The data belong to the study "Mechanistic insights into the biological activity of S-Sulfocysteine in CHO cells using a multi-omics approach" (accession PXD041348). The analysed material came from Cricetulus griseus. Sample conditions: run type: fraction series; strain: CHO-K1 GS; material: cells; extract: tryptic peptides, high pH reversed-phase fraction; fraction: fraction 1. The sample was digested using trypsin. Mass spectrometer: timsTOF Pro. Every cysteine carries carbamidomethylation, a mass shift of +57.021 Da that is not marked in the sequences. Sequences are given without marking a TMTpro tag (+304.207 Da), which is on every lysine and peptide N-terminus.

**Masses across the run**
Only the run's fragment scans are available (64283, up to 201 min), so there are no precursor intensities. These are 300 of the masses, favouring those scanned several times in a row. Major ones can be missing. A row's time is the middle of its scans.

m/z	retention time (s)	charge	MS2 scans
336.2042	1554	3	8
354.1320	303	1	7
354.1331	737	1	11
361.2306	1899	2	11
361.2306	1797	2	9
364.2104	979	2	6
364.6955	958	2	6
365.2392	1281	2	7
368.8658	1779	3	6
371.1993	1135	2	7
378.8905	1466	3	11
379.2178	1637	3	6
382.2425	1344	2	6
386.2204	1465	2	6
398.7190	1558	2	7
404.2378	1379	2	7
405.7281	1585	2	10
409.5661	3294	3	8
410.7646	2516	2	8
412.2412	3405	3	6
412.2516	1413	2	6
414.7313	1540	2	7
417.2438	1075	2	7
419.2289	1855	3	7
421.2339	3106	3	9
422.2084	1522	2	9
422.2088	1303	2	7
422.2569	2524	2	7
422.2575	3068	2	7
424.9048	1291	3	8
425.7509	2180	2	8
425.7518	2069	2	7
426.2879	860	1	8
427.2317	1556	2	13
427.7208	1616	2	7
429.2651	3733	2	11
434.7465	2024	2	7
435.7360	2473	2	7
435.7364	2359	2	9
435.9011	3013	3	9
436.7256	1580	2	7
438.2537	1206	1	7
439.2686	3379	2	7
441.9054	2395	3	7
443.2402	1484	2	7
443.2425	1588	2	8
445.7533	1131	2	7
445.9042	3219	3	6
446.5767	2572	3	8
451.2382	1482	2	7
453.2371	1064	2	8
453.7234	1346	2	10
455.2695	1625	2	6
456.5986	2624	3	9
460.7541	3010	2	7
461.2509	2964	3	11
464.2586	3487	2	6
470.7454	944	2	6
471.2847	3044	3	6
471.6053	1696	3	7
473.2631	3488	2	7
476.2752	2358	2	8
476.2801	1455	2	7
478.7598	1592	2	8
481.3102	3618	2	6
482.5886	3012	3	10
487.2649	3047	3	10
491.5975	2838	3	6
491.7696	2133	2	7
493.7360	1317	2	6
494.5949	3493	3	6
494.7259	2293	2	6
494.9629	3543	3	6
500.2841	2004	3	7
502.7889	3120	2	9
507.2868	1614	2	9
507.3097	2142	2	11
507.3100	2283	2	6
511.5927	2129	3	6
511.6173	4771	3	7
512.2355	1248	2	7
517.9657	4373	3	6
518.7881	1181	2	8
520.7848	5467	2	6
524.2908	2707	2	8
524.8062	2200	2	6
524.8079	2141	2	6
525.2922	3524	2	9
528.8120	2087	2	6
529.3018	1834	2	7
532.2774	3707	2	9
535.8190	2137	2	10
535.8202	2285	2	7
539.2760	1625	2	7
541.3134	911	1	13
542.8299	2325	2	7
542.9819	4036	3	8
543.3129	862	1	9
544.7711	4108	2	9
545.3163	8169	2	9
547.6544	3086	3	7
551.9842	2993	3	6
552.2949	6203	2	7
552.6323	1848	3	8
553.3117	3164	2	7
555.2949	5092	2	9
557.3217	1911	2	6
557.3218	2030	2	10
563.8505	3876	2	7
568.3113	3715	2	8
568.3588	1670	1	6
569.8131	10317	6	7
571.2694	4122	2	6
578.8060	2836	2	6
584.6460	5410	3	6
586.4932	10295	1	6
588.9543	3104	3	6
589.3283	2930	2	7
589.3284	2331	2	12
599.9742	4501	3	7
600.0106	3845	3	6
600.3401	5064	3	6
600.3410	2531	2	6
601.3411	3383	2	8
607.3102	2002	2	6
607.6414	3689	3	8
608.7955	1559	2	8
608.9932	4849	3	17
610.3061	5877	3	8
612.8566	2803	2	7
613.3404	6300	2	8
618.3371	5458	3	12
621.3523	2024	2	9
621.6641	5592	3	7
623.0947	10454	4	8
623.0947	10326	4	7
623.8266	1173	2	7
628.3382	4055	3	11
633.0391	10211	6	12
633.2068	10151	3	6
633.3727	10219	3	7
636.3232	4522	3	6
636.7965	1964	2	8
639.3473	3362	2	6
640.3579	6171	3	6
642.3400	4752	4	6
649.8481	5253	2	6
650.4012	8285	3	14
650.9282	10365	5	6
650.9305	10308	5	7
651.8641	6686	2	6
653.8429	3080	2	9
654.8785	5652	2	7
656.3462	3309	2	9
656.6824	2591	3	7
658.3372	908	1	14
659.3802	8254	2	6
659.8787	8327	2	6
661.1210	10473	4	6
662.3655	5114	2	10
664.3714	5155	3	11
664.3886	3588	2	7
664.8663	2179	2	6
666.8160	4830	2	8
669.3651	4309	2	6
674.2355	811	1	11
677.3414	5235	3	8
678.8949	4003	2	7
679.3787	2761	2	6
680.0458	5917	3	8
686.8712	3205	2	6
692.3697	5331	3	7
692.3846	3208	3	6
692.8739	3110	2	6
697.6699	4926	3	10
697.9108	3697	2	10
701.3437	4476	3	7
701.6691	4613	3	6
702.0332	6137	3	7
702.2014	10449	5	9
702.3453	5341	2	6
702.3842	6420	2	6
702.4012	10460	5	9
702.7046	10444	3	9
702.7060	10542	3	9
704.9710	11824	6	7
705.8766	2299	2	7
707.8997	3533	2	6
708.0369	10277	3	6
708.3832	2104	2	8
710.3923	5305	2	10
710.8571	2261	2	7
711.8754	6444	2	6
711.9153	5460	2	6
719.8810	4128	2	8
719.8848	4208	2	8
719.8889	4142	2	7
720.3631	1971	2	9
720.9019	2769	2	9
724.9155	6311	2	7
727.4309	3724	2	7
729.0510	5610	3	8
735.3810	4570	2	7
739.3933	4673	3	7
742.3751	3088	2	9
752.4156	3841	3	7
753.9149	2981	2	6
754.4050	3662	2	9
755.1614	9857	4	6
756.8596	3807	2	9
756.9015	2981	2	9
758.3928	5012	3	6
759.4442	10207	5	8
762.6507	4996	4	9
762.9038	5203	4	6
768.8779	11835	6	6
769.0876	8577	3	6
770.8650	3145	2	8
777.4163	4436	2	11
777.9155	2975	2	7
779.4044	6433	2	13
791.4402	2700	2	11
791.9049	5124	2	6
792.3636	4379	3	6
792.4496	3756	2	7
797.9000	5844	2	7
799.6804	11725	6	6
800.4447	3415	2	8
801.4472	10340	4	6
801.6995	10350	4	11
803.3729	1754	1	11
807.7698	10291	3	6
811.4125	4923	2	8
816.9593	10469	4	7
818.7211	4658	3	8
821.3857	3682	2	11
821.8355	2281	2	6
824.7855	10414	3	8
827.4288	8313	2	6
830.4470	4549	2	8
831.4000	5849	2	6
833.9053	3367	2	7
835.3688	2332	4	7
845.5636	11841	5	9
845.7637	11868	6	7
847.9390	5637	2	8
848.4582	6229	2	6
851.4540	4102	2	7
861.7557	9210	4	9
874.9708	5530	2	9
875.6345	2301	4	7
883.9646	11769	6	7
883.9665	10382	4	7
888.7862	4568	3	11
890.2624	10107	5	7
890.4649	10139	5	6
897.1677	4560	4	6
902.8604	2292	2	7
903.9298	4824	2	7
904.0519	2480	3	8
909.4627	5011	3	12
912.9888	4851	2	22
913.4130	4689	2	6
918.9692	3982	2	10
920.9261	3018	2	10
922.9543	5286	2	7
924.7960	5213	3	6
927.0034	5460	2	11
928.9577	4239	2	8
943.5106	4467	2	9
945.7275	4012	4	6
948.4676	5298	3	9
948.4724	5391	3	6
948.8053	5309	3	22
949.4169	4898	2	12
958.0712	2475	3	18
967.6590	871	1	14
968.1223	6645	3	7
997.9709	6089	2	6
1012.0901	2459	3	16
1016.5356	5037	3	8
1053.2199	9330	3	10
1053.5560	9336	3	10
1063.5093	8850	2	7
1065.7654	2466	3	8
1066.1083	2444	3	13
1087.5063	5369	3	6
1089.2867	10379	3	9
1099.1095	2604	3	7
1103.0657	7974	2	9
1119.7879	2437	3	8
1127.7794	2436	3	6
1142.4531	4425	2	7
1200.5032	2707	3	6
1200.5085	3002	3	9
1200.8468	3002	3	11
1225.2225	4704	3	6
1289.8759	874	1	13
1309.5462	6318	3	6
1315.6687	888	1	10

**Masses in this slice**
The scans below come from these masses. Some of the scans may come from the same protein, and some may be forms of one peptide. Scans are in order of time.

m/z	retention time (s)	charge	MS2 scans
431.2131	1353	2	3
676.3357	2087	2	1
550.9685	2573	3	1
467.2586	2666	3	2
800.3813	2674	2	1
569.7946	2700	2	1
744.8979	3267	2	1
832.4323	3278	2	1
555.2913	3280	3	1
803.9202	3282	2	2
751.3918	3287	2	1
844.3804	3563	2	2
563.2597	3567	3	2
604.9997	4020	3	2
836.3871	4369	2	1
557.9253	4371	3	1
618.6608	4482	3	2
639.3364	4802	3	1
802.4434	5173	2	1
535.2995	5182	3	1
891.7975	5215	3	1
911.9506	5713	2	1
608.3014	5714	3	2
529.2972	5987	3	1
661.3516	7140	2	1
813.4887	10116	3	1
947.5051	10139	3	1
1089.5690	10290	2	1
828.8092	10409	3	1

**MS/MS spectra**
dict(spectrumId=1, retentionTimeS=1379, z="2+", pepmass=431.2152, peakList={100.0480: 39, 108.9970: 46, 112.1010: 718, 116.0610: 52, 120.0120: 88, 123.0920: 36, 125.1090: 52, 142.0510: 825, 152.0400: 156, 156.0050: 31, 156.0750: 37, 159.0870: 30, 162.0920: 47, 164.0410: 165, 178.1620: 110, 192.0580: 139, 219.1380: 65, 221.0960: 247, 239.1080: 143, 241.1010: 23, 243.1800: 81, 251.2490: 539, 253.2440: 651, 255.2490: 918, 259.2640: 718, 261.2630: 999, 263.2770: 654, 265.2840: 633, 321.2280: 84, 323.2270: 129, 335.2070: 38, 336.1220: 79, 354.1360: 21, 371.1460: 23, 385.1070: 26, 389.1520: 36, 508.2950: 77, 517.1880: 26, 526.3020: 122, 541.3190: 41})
Sequence: no confident match

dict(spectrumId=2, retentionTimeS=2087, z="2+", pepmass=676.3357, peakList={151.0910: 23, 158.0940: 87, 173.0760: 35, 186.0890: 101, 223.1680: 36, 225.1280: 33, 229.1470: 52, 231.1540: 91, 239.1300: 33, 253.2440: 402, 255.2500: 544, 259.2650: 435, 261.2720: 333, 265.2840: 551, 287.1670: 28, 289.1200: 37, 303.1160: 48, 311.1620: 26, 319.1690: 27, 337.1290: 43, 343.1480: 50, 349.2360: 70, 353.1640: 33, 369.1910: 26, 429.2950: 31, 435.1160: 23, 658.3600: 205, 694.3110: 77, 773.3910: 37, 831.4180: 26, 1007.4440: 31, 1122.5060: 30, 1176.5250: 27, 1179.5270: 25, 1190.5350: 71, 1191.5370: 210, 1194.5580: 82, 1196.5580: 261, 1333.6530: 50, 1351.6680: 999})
Sequence: GCGDQGQLGR - 55%; alternatively something else - 45%
Source protein: Regulator of chromosome condensation (Rcc1, A0A9J7JUE9), if the peptide is right
Fragment ions:
  658.3600 y6+
  773.3910 y7+
  694.3110 b4+
  1007.4440 b7+
  158.0940 y1-NH3+
  1351.6680 prec+

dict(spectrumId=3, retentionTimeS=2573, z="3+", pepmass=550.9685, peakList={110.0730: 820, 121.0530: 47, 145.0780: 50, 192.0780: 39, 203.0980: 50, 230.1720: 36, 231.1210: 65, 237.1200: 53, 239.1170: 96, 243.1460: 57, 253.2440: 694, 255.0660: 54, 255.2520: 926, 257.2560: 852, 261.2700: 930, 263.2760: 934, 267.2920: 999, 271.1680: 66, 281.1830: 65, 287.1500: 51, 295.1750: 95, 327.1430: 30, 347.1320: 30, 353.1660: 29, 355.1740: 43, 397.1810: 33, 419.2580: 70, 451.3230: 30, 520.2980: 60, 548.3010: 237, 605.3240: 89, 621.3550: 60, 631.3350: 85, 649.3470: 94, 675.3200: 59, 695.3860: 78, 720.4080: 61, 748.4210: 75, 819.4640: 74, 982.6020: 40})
Sequence: NETVAHEDK - 99%
Source protein: Nuclear pore complex protein Nup133 (Nup133, A0A9J7JJ41)
Fragment ions:
  451.3230 y1+
  695.3860 y3+
  419.2580 b1+
  548.3010 b2+
  649.3470 b3+
  748.4210 b4+
  819.4640 b5+
  631.3350 b3-H2O+
  520.2980 a2+
  621.3550 a3+
  110.0730 imm(H)

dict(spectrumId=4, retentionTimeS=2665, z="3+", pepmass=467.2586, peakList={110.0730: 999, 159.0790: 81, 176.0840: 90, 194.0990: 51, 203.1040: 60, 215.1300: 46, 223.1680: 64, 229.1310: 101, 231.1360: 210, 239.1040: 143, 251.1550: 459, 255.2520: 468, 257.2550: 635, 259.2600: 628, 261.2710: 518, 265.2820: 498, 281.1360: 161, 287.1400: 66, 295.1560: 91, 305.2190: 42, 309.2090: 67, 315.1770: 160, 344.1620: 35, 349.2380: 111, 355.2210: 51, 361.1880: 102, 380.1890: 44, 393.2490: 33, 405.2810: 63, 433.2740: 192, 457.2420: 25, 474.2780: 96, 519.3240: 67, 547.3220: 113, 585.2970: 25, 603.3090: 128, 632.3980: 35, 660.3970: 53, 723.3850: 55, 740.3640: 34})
Sequence: QNLHEIGER - 99%
Source protein: Periphilin-1 isoform X10 (Pphln1, A0A9J7F9B7)
Fragment ions:
  361.1880 y3+
  603.3090 y5+
  740.3640 y6+
  433.2740 b1+
  547.3220 b2+
  660.3970 b3+
  287.1400 y2-NH3+
  344.1620 y3-NH3+
  457.2420 y4-NH3+
  585.2970 y5-H2O+
  405.2810 a1+
  519.3240 a2+
  632.3980 a3+
  110.0730 imm(H)

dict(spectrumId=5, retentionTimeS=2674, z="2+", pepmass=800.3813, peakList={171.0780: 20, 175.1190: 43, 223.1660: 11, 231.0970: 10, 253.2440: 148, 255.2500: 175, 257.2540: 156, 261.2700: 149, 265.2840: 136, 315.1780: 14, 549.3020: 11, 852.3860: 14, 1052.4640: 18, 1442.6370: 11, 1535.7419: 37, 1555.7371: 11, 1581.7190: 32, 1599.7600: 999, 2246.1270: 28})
Sequence: QDAEGASTETMR - 90%
Source protein: Integrator complex subunit 1 (H671_4g13127, A0A061I5S7)
Fragment ions:
  175.1190 y1+
  852.3860 y8+
  1052.4640 y10+
  1599.7600 prec+

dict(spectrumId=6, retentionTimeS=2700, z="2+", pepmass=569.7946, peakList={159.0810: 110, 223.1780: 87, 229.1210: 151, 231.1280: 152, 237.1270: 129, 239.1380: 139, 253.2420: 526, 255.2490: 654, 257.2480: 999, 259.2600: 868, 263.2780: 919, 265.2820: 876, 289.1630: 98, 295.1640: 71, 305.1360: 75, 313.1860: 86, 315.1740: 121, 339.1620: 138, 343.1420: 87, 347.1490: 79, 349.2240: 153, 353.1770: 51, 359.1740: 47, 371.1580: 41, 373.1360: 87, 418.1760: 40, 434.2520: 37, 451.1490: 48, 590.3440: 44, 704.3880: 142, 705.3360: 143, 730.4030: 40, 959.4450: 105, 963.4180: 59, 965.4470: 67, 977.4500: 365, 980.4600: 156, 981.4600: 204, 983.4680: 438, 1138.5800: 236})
Sequence: no peptide assigned

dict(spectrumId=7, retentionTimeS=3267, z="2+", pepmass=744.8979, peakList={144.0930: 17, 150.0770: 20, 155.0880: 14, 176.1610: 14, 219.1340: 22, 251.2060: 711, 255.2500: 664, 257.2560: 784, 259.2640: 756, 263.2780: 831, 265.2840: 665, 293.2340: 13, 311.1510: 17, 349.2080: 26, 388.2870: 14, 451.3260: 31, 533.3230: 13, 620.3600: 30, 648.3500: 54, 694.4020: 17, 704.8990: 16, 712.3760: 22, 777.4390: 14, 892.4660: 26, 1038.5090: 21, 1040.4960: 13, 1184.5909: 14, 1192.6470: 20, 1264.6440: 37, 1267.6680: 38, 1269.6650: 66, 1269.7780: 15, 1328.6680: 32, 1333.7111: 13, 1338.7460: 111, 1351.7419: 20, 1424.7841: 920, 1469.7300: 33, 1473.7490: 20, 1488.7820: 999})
Sequence: VEDM[Oxidation]ENK - 30%; alternatively something else - 70%
Source protein: F-actin-capping protein subunit beta (H671_2g6288, A0A061II46), if the peptide is right
Fragment ions:
  451.3260 y1+
  694.4020 y3+
  533.3230 b2+
  648.3500 b3+
  777.4390 y4-CH4SO+
  892.4660 y5-CH4SO+
  620.3600 a3+
  1488.7820 prec+

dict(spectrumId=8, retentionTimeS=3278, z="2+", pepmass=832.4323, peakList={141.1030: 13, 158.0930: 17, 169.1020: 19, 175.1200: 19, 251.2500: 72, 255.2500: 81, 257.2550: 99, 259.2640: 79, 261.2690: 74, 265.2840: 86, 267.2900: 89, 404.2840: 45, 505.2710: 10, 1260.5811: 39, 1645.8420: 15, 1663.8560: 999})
Sequence: VPAQESQDVSGSR - 90%
Source protein: Cyclin-dependent kinase inhibitor 1B (CDKN1B, Q60439)
Fragment ions:
  175.1200 y1+
  505.2710 y5+
  1260.5811 y12+
  404.2840 b1+
  158.0930 y1-NH3+
  1663.8560 prec+

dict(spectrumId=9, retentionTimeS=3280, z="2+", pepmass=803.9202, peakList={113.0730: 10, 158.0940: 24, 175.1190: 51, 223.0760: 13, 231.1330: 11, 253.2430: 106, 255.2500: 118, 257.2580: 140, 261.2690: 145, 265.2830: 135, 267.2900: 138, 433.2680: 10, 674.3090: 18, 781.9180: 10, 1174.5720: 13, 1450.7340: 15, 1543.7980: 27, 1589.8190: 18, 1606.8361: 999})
Sequence: QTSALQPEDASR - 90%
Source protein: RNA polymerase II subunit B1 CTD phosphatase RPAP2 homolog (Rpap2, A0A9J7GBP5)
Fragment ions:
  175.1190 y1+
  674.3090 y6+
  1174.5720 y11+
  433.2680 b1+
  158.0940 y1-NH3+
  1606.8361 prec+

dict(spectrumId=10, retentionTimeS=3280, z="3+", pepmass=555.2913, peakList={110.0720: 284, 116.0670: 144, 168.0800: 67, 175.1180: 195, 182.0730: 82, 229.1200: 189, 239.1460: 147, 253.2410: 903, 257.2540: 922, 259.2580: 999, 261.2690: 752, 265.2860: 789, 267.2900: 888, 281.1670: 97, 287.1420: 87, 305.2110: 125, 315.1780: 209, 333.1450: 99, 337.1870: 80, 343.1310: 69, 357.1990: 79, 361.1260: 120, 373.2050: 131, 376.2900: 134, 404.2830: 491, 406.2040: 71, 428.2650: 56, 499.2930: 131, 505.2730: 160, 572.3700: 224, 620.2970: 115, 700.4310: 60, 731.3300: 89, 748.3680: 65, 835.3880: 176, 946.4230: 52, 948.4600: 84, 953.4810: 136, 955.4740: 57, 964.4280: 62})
The same neutral mass as scan 8, at another charge and at about the same time. The peaks in common include that scan's b1+, y1+ and y5+.
Sequence: VPAQESQDVSGSR - 99%
Source protein: Cyclin-dependent kinase inhibitor 1B (CDKN1B, Q60439)
Fragment ions:
  175.1180 y1+
  406.2040 y4+
  505.2730 y5+
  620.2970 y6+
  748.3680 y7+
  835.3880 y8+
  964.4280 y9+
  404.2830 b1+
  572.3700 b3+
  700.4310 b4+
  731.3300 y7-NH3+
  946.4230 y9-H2O+
  376.2900 a1+
  305.2110 tag ion

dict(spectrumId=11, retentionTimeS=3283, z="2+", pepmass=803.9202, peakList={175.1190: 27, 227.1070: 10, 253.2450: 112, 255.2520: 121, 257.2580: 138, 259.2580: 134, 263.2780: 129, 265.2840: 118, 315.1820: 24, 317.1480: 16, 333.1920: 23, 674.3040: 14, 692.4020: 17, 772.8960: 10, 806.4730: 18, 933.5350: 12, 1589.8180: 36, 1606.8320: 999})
Sequence: QTSALQPEDASR - 90%
Source protein: RNA polymerase II subunit B1 CTD phosphatase RPAP2 homolog (Rpap2, A0A9J7GBP5)
Fragment ions:
  175.1190 y1+
  333.1920 y3+
  674.3040 y6+
  692.4020 b4+
  933.5350 b6+
  315.1820 y3-H2O+
  1606.8320 prec+

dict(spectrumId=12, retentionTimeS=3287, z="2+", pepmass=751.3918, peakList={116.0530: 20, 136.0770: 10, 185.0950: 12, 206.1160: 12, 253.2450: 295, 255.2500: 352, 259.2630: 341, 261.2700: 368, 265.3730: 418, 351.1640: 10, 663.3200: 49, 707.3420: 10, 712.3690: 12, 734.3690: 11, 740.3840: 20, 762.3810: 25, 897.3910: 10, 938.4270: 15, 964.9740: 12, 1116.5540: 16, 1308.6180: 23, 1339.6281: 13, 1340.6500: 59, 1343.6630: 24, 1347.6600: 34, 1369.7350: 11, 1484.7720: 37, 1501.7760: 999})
Sequence: DQDVCEK - 90%
Source protein: DEAH-box helicase 32 (putative) (A0A8C2MA27)
Fragment ions:
  740.3840 y3+
  663.3200 b3+
  762.3810 b4+
  1501.7760 prec+

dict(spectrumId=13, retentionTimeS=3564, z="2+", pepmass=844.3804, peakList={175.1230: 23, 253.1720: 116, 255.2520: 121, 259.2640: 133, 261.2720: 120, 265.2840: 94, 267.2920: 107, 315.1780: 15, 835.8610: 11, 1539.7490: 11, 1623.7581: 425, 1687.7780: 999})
Sequence: DM[Oxidation]AEAQEEAMSR - 35%; alternatively DMAEAQEEAM[Oxidation]SR - 25%; alternatively something else - 40%
The site of the modification is ambiguous.
Source protein: 26S proteasome non-ATPase regulatory subunit 9 (Psmd9, G3H256), if the peptide is right
Fragment ions (first sequence):
  835.8610 prec-NH3++

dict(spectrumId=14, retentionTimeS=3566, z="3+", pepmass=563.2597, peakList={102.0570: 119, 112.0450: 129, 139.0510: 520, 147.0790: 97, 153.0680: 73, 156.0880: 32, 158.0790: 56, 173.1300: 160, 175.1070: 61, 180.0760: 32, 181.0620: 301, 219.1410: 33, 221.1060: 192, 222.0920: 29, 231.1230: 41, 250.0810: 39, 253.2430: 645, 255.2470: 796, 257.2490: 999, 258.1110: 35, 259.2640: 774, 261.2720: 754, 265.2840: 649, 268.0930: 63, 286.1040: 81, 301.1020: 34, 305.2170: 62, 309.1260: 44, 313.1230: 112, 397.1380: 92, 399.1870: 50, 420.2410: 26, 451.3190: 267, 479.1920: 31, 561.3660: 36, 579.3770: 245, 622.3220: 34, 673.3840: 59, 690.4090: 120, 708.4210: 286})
Sequence: DMAEAQEEAM[Oxidation]SR - 55%; alternatively something else - 45%
Source protein: 26S proteasome non-ATPase regulatory subunit 9 (Psmd9, G3H256), if the peptide is right
Fragment ions:
  420.2410 b1+
  622.3220 b3+
  305.2170 tag ion

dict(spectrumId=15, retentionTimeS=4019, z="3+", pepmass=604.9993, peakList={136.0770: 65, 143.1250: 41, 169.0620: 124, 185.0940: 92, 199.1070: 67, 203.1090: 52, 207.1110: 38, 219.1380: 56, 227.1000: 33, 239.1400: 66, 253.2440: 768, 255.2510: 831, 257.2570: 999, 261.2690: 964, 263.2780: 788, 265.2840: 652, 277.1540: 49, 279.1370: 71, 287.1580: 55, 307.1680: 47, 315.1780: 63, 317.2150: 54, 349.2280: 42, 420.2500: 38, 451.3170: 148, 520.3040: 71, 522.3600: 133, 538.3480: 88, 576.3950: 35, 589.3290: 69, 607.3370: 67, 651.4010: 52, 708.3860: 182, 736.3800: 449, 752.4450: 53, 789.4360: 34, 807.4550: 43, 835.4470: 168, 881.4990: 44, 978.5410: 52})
Sequence: AGSSEVPETEAK - 99%
Source protein: EH domain-binding protein 1-like protein 1 isoform X3 (LOC100772499, A0A9J7JDV6)
Fragment ions:
  451.3170 y1+
  522.3600 y2+
  651.4010 y3+
  752.4450 y4+
  881.4990 y5+
  978.5410 y6+
  520.3040 b3+
  607.3370 b4+
  736.3800 b5+
  835.4470 b6+
  589.3290 b4-H2O+
  708.3860 a5+
  807.4550 a6+

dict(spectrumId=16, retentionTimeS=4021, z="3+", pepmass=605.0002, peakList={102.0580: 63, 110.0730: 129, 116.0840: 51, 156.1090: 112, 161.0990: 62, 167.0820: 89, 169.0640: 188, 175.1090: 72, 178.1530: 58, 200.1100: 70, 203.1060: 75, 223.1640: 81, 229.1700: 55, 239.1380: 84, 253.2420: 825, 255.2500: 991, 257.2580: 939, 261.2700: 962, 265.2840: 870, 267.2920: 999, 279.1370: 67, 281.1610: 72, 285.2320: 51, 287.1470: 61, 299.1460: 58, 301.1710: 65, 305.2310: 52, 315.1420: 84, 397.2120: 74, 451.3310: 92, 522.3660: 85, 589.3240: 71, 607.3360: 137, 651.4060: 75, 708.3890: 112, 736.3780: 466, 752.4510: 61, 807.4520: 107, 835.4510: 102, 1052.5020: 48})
The same precursor as scan 15 and at about the same time. Recurring here: that scan's b4+, b5+, b6+, y2+, y3+ and y4+.
Sequence: AGSSEVPETEAK - 90%
Source protein: EH domain-binding protein 1-like protein 1 isoform X3 (LOC100772499, A0A9J7JDV6)
Fragment ions:
  522.3660 y2+
  651.4060 y3+
  752.4510 y4+
  607.3360 b4+
  736.3780 b5+
  835.4510 b6+
  589.3240 b4-H2O+
  708.3890 a5+
  807.4520 a6+

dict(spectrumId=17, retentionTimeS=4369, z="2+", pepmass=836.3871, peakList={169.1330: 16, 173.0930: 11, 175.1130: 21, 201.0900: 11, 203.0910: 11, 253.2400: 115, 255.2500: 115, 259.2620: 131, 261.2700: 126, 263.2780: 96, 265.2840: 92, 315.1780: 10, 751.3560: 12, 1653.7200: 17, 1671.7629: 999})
Sequence: DMAEAQEEAMSR - 60%; alternatively something else - 40%
Source protein: 26S proteasome non-ATPase regulatory subunit 9 (Psmd9, G3H256), if the peptide is right
Fragment ions:
  751.3560 b4+
  1671.7629 prec+

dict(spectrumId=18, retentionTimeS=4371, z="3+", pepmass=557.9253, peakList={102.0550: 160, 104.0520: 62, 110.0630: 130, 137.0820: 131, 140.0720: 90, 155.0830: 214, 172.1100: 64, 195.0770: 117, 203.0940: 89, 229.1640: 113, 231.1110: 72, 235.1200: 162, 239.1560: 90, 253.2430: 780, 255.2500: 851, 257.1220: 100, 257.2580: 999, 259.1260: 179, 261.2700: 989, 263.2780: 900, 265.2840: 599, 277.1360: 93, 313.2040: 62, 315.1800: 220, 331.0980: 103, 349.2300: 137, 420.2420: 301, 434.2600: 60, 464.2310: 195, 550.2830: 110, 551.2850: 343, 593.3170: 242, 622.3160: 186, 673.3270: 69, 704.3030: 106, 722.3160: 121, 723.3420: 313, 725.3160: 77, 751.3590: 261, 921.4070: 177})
Sequence: DMAEAQEEAMSR - 99%
Source protein: 26S proteasome non-ATPase regulatory subunit 9 (Psmd9, G3H256)
Fragment ions:
  464.2310 y4+
  722.3160 y6+
  921.4070 y8+
  420.2420 b1+
  551.2850 b2+
  622.3160 b3+
  751.3590 b4+
  704.3030 y6-H2O+
  102.0550 imm(E)
  104.0520 imm(M)

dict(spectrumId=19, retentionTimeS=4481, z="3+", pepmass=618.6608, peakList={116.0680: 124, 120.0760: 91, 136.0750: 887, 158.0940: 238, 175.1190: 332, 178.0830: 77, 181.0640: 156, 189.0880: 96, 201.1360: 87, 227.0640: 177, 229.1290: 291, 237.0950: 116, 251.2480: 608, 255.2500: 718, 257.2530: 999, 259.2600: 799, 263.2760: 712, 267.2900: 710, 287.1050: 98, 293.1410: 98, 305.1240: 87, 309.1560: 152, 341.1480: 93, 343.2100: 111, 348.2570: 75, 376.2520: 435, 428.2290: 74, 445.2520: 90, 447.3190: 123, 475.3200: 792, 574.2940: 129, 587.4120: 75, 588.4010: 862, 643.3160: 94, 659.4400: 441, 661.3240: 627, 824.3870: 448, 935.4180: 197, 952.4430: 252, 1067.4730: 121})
Sequence: AVLAQDQYSEQAAR - 99%
Source protein: Protein deacetylase HDAC6 (Hdac6, A0A8C2LUI2)
Fragment ions:
  175.1190 y1+
  445.2520 y4+
  574.2940 y5+
  661.3240 y6+
  824.3870 y7+
  952.4430 y8+
  1067.4730 y9+
  376.2520 b1+
  475.3200 b2+
  588.4010 b3+
  659.4400 b4+
  158.0940 y1-NH3+
  229.1290 y2-NH3+
  428.2290 y4-NH3+
  643.3160 y6-H2O+
  935.4180 y8-NH3+
  348.2570 a1+
  447.3190 a2+
  136.0750 imm(Y)

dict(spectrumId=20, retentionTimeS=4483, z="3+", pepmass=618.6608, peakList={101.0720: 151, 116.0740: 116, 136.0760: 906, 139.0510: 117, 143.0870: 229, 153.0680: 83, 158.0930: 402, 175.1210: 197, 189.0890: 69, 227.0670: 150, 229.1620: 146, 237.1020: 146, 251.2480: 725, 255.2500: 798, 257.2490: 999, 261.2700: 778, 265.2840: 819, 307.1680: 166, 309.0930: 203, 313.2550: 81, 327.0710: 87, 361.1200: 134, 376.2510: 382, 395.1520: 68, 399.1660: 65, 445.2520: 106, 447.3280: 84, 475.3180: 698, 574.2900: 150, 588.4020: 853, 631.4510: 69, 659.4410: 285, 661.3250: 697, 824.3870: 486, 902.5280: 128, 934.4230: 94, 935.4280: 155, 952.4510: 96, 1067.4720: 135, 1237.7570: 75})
The same precursor as scan 19 and at about the same time. Recurring here: scan 19's b4+, y1+, y4+, y5+, y6+, y7+, y8+ and y9+.
Sequence: AVLAQDQYSEQAAR - 99%
Source protein: Protein deacetylase HDAC6 (Hdac6, A0A8C2LUI2)
Fragment ions:
  175.1210 y1+
  445.2520 y4+
  574.2900 y5+
  661.3250 y6+
  824.3870 y7+
  952.4510 y8+
  1067.4720 y9+
  376.2510 b1+
  475.3180 b2+
  588.4020 b3+
  659.4410 b4+
  902.5280 b6+
  158.0930 y1-NH3+
  935.4280 y8-NH3+
  447.3280 a2+
  101.0720 imm(Q)
  136.0760 imm(Y)

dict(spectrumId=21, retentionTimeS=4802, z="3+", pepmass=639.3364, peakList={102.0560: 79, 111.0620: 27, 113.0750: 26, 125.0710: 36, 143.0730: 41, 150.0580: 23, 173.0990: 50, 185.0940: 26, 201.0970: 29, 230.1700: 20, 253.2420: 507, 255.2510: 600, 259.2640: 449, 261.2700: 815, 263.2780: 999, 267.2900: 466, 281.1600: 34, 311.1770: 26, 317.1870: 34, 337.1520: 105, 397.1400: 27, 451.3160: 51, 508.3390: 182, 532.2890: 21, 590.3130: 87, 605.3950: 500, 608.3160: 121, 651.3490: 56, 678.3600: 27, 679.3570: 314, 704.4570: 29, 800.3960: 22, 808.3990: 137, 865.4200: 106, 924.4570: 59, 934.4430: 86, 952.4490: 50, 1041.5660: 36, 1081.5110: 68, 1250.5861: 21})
Sequence: DTSAEGSEMVPGK - 99%
Source protein: Regulator of chromosome condensation (Rcc1, A0A9J7JUE9)
Fragment ions:
  451.3160 y1+
  508.3390 y2+
  605.3950 y3+
  704.4570 y4+
  608.3160 b3+
  679.3570 b4+
  808.3990 b5+
  865.4200 b6+
  952.4490 b7+
  1081.5110 b8+
  590.3130 b3-H2O+
  934.4430 b7-H2O+
  924.4570 a7+
  102.0560 imm(E)

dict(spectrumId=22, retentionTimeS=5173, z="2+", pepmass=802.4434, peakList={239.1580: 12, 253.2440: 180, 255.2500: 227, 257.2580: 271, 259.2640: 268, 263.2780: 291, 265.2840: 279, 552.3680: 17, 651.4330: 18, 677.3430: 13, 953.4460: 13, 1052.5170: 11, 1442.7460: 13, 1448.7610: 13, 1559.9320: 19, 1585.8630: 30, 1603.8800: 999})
Sequence: NEEFEVTK - 90%
Source protein: Myeloid-derived growth factor isoform X1 (Mydgf, A0A9J7G267)
Fragment ions:
  552.3680 y2+
  651.4330 y3+
  677.3430 b3+
  953.4460 b5+
  1052.5170 b6+
  1603.8800 prec+

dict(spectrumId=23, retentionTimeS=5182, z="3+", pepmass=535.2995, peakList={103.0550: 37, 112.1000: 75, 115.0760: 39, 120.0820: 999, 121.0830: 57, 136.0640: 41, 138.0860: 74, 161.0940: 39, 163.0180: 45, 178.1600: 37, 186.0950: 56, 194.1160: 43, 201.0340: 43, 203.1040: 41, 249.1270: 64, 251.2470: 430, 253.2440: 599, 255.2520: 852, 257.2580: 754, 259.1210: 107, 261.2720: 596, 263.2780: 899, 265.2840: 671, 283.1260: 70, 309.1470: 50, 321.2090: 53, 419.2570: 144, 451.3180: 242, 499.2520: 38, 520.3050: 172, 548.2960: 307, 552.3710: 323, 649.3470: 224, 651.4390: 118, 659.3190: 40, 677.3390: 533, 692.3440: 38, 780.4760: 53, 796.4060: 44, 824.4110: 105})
The same neutral mass as scan 22, at another charge and at about the same time. The peaks in common include that scan's b3+, y2+ and y3+.
Sequence: NEEFEVTK - 99%
Source protein: Myeloid-derived growth factor isoform X1 (Mydgf, A0A9J7G267)
Fragment ions:
  451.3180 y1+
  552.3710 y2+
  651.4390 y3+
  780.4760 y4+
  419.2570 b1+
  548.2960 b2+
  677.3390 b3+
  824.4110 b4+
  659.3190 b3-H2O+
  520.3050 a2+
  649.3470 a3+
  120.0820 imm(F)

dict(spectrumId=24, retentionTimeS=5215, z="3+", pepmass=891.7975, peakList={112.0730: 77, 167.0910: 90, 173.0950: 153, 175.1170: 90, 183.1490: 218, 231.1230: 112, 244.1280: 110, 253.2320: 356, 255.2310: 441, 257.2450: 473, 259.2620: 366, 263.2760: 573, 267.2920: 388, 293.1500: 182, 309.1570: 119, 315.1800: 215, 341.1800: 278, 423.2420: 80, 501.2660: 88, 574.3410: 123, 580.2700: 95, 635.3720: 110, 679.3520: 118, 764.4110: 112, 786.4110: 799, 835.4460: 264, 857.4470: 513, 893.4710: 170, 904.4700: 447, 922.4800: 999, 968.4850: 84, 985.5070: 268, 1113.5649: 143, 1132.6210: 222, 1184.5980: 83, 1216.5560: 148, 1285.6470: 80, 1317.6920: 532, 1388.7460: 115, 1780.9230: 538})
Sequence: QTTEASPIQGATAQQAPDQLTGR - 99%
Source protein: Protein deacetylase HDAC6 (Hdac6, A0A8C2LUI2)
Fragment ions:
  175.1170 y1+
  574.3410 y5+
  786.4110 y7+
  857.4470 y8+
  985.5070 y9+
  1113.5649 y10+
  1184.5980 y11+
  1285.6470 y12+
  635.3720 b3+
  764.4110 b4+
  835.4460 b5+
  922.4800 b6+
  1132.6210 b8+
  1317.6920 b10+
  1388.7460 b11+
  315.1800 y3-H2O+
  968.4850 y9-NH3+
  904.4700 b6-H2O+
  244.1280 int(ATA)

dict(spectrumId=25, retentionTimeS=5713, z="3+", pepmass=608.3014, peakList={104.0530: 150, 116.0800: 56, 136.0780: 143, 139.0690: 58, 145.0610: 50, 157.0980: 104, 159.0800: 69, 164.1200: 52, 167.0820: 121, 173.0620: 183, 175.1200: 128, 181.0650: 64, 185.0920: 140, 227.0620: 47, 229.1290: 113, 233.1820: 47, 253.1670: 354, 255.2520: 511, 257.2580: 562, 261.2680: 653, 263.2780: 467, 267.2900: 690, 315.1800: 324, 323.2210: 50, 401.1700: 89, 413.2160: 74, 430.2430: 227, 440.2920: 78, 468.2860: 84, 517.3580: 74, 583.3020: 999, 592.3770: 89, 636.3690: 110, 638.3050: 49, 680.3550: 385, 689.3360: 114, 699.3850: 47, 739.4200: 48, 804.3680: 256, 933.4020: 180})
Sequence: YDPPLEDGAMPSAR - 99%
Source protein: F-actin-capping protein subunit beta (H671_2g6288, A0A061II46)
Fragment ions:
  175.1200 y1+
  430.2430 y4+
  689.3360 y7+
  804.3680 y8+
  933.4020 y9+
  468.2860 b1+
  583.3020 b2+
  680.3550 b3+
  229.1290 y2-NH3+
  315.1800 y3-H2O+
  413.2160 y4-NH3+
  104.0530 imm(M)
  136.0780 imm(Y)

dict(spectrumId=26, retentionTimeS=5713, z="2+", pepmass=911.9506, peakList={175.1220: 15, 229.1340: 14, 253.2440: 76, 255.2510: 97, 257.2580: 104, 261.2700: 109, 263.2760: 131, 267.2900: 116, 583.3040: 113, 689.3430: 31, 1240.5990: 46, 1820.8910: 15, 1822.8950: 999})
The same neutral mass as scan 25, at another charge and at about the same time. Recurring here: that scan's b2+, y1+ and y7+.
Sequence: YDPPLEDGAMPSAR - 60%; alternatively something else - 40%
Source protein: F-actin-capping protein subunit beta (H671_2g6288, A0A061II46), if the peptide is right
Fragment ions:
  175.1220 y1+
  689.3430 y7+
  1240.5990 y12+
  583.3040 b2+
  229.1340 y2-NH3+
  1822.8950 prec+

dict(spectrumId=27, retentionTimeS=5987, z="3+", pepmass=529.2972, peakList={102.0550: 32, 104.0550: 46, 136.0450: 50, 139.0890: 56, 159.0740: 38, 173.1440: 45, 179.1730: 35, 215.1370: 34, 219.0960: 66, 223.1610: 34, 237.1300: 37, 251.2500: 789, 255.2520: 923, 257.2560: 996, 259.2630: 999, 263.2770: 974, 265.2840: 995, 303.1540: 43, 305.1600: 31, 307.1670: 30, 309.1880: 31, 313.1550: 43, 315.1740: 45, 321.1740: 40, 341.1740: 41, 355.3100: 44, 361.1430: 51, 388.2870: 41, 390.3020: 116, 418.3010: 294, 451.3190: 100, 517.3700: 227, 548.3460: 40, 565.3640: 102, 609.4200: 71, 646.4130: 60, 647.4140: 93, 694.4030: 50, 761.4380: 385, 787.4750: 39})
Sequence: LVEDMENK - 99%
Source protein: F-actin-capping protein subunit beta (H671_2g6288, A0A061II46)
Fragment ions:
  451.3190 y1+
  565.3640 y2+
  694.4030 y3+
  418.3010 b1+
  517.3700 b2+
  646.4130 b3+
  761.4380 b4+
  548.3460 y2-NH3+
  390.3020 a1+
  102.0550 imm(E)
  104.0550 imm(M)

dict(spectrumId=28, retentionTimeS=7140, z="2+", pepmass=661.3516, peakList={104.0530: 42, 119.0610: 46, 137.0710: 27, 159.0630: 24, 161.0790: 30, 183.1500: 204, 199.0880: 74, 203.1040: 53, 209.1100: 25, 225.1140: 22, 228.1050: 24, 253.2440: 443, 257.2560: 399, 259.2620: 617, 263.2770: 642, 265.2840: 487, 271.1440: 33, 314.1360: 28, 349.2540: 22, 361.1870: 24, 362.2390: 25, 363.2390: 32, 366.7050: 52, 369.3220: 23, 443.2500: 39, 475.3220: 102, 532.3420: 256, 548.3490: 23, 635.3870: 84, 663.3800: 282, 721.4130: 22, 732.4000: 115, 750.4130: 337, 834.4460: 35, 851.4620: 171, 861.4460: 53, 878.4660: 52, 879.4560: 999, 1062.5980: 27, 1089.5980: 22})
Sequence: GIGMSEPLVD - 99%
Source protein: 26S proteasome non-ATPase regulatory subunit 9 (Psmd9, G3H256)
Fragment ions:
  443.2500 y4+
  362.2390 b1+
  475.3220 b2+
  532.3420 b3+
  663.3800 b4+
  750.4130 b5+
  879.4560 b6+
  1089.5980 b8+
  732.4000 b5-H2O+
  861.4460 b6-H2O+
  635.3870 a4+
  851.4620 a6+
  314.1360 int(SEP)
  104.0530 imm(M)

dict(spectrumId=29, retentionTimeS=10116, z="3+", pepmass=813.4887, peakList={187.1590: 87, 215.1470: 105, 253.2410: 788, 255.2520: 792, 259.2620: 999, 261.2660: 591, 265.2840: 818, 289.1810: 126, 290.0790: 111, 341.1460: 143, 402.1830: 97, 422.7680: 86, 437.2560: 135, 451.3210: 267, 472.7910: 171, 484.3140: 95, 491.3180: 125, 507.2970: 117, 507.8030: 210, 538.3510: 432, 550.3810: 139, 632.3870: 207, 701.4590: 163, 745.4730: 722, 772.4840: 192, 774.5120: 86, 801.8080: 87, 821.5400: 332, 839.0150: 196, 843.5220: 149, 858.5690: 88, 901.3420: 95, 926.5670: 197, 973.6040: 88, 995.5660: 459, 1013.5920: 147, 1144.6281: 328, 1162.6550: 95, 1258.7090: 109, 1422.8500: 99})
Sequence: SVPLAATSMLITQGLISK - 90%
Source protein: OCIA domain-containing protein 1 (Ociad1, G3IEB4)
Fragment ions:
  451.3210 y1+
  538.3510 y2+
  821.5400 y5+
  491.3180 b2+
  701.4590 b4+
  772.4840 b5+
  843.5220 b6+
  1162.6550 b9+
  926.5670 b7-H2O+
  1013.5920 b8-H2O+
  1144.6281 b9-H2O+

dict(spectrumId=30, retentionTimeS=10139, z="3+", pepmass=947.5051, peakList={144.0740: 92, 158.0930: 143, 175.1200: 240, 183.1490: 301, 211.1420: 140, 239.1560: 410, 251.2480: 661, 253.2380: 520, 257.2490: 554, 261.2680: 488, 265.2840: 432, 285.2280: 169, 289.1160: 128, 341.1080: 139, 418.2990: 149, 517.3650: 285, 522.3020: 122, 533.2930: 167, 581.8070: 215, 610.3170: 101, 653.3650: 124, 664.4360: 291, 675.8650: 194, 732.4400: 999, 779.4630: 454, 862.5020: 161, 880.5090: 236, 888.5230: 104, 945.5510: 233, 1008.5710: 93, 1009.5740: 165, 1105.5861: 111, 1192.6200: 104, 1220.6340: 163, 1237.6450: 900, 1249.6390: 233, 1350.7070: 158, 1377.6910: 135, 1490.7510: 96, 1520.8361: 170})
Sequence: IVFDTQGDGILGAGSCGGVPILFSR - 99%
Source protein: Nuclear pore complex protein Nup133 (Nup133, A0A9J7JJ41)
Fragment ions:
  175.1200 y1+
  522.3020 y4+
  732.4400 y6+
  888.5230 y8+
  945.5510 y9+
  1105.5861 y10+
  1192.6200 y11+
  1249.6390 y12+
  1377.6910 y14+
  1490.7510 y15+
  418.2990 b1+
  517.3650 b2+
  664.4360 b3+
  779.4630 b4+
  880.5090 b5+
  1008.5710 b6+
  1237.6450 b9+
  1350.7070 b10+
  1520.8361 b12+
  158.0930 y1-NH3+
  862.5020 b5-H2O+
  1220.6340 b9-NH3+

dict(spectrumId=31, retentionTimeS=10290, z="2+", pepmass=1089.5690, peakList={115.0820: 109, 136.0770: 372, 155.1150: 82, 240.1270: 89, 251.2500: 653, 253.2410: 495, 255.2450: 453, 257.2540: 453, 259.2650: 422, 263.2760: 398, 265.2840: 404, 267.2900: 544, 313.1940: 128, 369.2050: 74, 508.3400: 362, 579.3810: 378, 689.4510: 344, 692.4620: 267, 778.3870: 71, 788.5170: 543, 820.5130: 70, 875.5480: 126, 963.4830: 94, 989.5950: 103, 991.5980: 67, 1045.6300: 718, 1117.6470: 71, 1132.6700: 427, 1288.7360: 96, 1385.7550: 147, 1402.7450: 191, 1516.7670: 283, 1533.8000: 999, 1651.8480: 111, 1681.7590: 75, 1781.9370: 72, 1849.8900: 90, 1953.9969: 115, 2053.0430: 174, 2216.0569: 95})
Sequence: no confident match
Part of the spectrum fits: ASLLVSNQNGNMYTSSVYGSLASVLAQYSPQQLAGK [z=4] - y2+ 508.3400, y3+ 579.3810, b4+ 689.4510, y4+ 692.4620, b5+ 788.5170, b6+ 875.5480, b7+ 989.5950, y7+ 1045.6300, b8+ 1117.6470, y8+ 1132.6700, b12+ 1533.8000

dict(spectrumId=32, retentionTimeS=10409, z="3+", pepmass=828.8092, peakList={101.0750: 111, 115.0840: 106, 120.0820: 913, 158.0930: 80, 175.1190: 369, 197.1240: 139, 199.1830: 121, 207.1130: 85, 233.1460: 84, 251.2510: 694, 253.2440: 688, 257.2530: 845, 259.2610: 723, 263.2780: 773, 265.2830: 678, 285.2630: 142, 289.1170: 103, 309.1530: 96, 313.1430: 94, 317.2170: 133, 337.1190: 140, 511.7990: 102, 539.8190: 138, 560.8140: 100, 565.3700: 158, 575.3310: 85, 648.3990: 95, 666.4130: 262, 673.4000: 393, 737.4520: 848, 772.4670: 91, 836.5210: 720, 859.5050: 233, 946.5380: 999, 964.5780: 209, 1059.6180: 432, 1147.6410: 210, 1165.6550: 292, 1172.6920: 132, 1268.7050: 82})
Sequence: FLTAVQGGSFILSSVGSQLIR - 99%
Source protein: Nuclear pore complex protein Nup133 (Nup133, A0A9J7JJ41)
Fragment ions:
  175.1190 y1+
  673.4000 y6+
  772.4670 y7+
  859.5050 y8+
  946.5380 y9+
  1059.6180 y10+
  1172.6920 y11+
  565.3700 b2+
  666.4130 b3+
  737.4520 b4+
  836.5210 b5+
  964.5780 b6+
  1165.6550 b9+
  158.0930 y1-NH3+
  648.3990 b3-H2O+
  1147.6410 b9-H2O+
  120.0820 imm(F)

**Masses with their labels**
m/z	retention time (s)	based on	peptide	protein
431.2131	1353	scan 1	unknown	-
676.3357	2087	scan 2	GCGDQGQLGR (uncertain)	Rcc1, if the peptide is right
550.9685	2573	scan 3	NETVAHEDK	Nup133
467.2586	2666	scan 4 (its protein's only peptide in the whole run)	QNLHEIGER	Pphln1 (rests on one peptide)
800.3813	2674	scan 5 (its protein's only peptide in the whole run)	QDAEGASTETMR	Integrator complex subunit 1 (A0A061I5S7) (rests on one peptide)
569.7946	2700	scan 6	unknown	-
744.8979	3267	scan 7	VEDM[Oxidation]ENK (only a guess)	F-actin-capping protein subunit beta (A0A061II46), if the peptide is right
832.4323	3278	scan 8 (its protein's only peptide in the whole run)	VPAQESQDVSGSR	CDKN1B (rests on one peptide)
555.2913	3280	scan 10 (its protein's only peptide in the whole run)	VPAQESQDVSGSR	CDKN1B (rests on one peptide)
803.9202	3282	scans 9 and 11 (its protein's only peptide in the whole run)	QTSALQPEDASR	Rpap2 (rests on one peptide)
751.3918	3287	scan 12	DQDVCEK	DEAH-box helicase 32 (putative) (A0A8C2MA27)
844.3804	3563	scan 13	DM[Oxidation]AEAQEEAMSR (only a guess)	Psmd9, if the peptide is right
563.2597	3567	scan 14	DMAEAQEEAM[Oxidation]SR (uncertain)	Psmd9, if the peptide is right
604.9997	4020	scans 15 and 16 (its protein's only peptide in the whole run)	AGSSEVPETEAK	EH domain-binding protein 1-like protein 1 isoform X3 (A0A9J7JDV6) (rests on one peptide)
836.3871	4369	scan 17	DMAEAQEEAMSR (uncertain)	Psmd9, if the peptide is right
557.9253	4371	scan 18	DMAEAQEEAMSR	Psmd9
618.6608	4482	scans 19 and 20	AVLAQDQYSEQAAR	Hdac6
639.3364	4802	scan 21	DTSAEGSEMVPGK	Rcc1
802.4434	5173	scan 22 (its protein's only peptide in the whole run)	NEEFEVTK	Mydgf (rests on one peptide)
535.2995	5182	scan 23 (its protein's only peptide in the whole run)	NEEFEVTK	Mydgf (rests on one peptide)
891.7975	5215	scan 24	QTTEASPIQGATAQQAPDQLTGR	Hdac6
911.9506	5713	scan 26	YDPPLEDGAMPSAR (uncertain)	F-actin-capping protein subunit beta (A0A061II46), if the peptide is right
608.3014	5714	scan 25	YDPPLEDGAMPSAR	F-actin-capping protein subunit beta (A0A061II46)
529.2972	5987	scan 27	LVEDMENK	F-actin-capping protein subunit beta (A0A061II46)
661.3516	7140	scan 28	GIGMSEPLVD	Psmd9
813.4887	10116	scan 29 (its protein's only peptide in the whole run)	SVPLAATSMLITQGLISK	Ociad1 (rests on one peptide)
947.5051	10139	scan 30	IVFDTQGDGILGAGSCGGVPILFSR	Nup133
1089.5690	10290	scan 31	unknown	-
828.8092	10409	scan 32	FLTAVQGGSFILSSVGSQLIR	Nup133

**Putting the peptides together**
- Scans 3, 30 and 32: 3 peptides of Nuclear pore complex protein Nup133 (Nup133, A0A9J7JJ41). These scans cover residues 210-230, 441-465 and 509-517 of its 1155 residues.
- Scans 18 and 28: 2 peptides of 26S proteasome non-ATPase regulatory subunit 9 (Psmd9, G3H256). These scans cover residues 49-58 and 111-122 of its 222 residues. Scans 13, 14 and 17 may belong here too.
- Scans 19, 20 and 24: 2 peptides of Protein deacetylase HDAC6 (Hdac6, A0A8C2LUI2). These scans cover residues 897-910 and 967-989 of its 1148 residues.
- Scans 25 and 27: 2 peptides of F-actin-capping protein subunit beta (H671_2g6288, A0A061II46). These scans cover residues 119-132 and 256-263 of its 317 residues. Scans 7 and 26 may belong here too.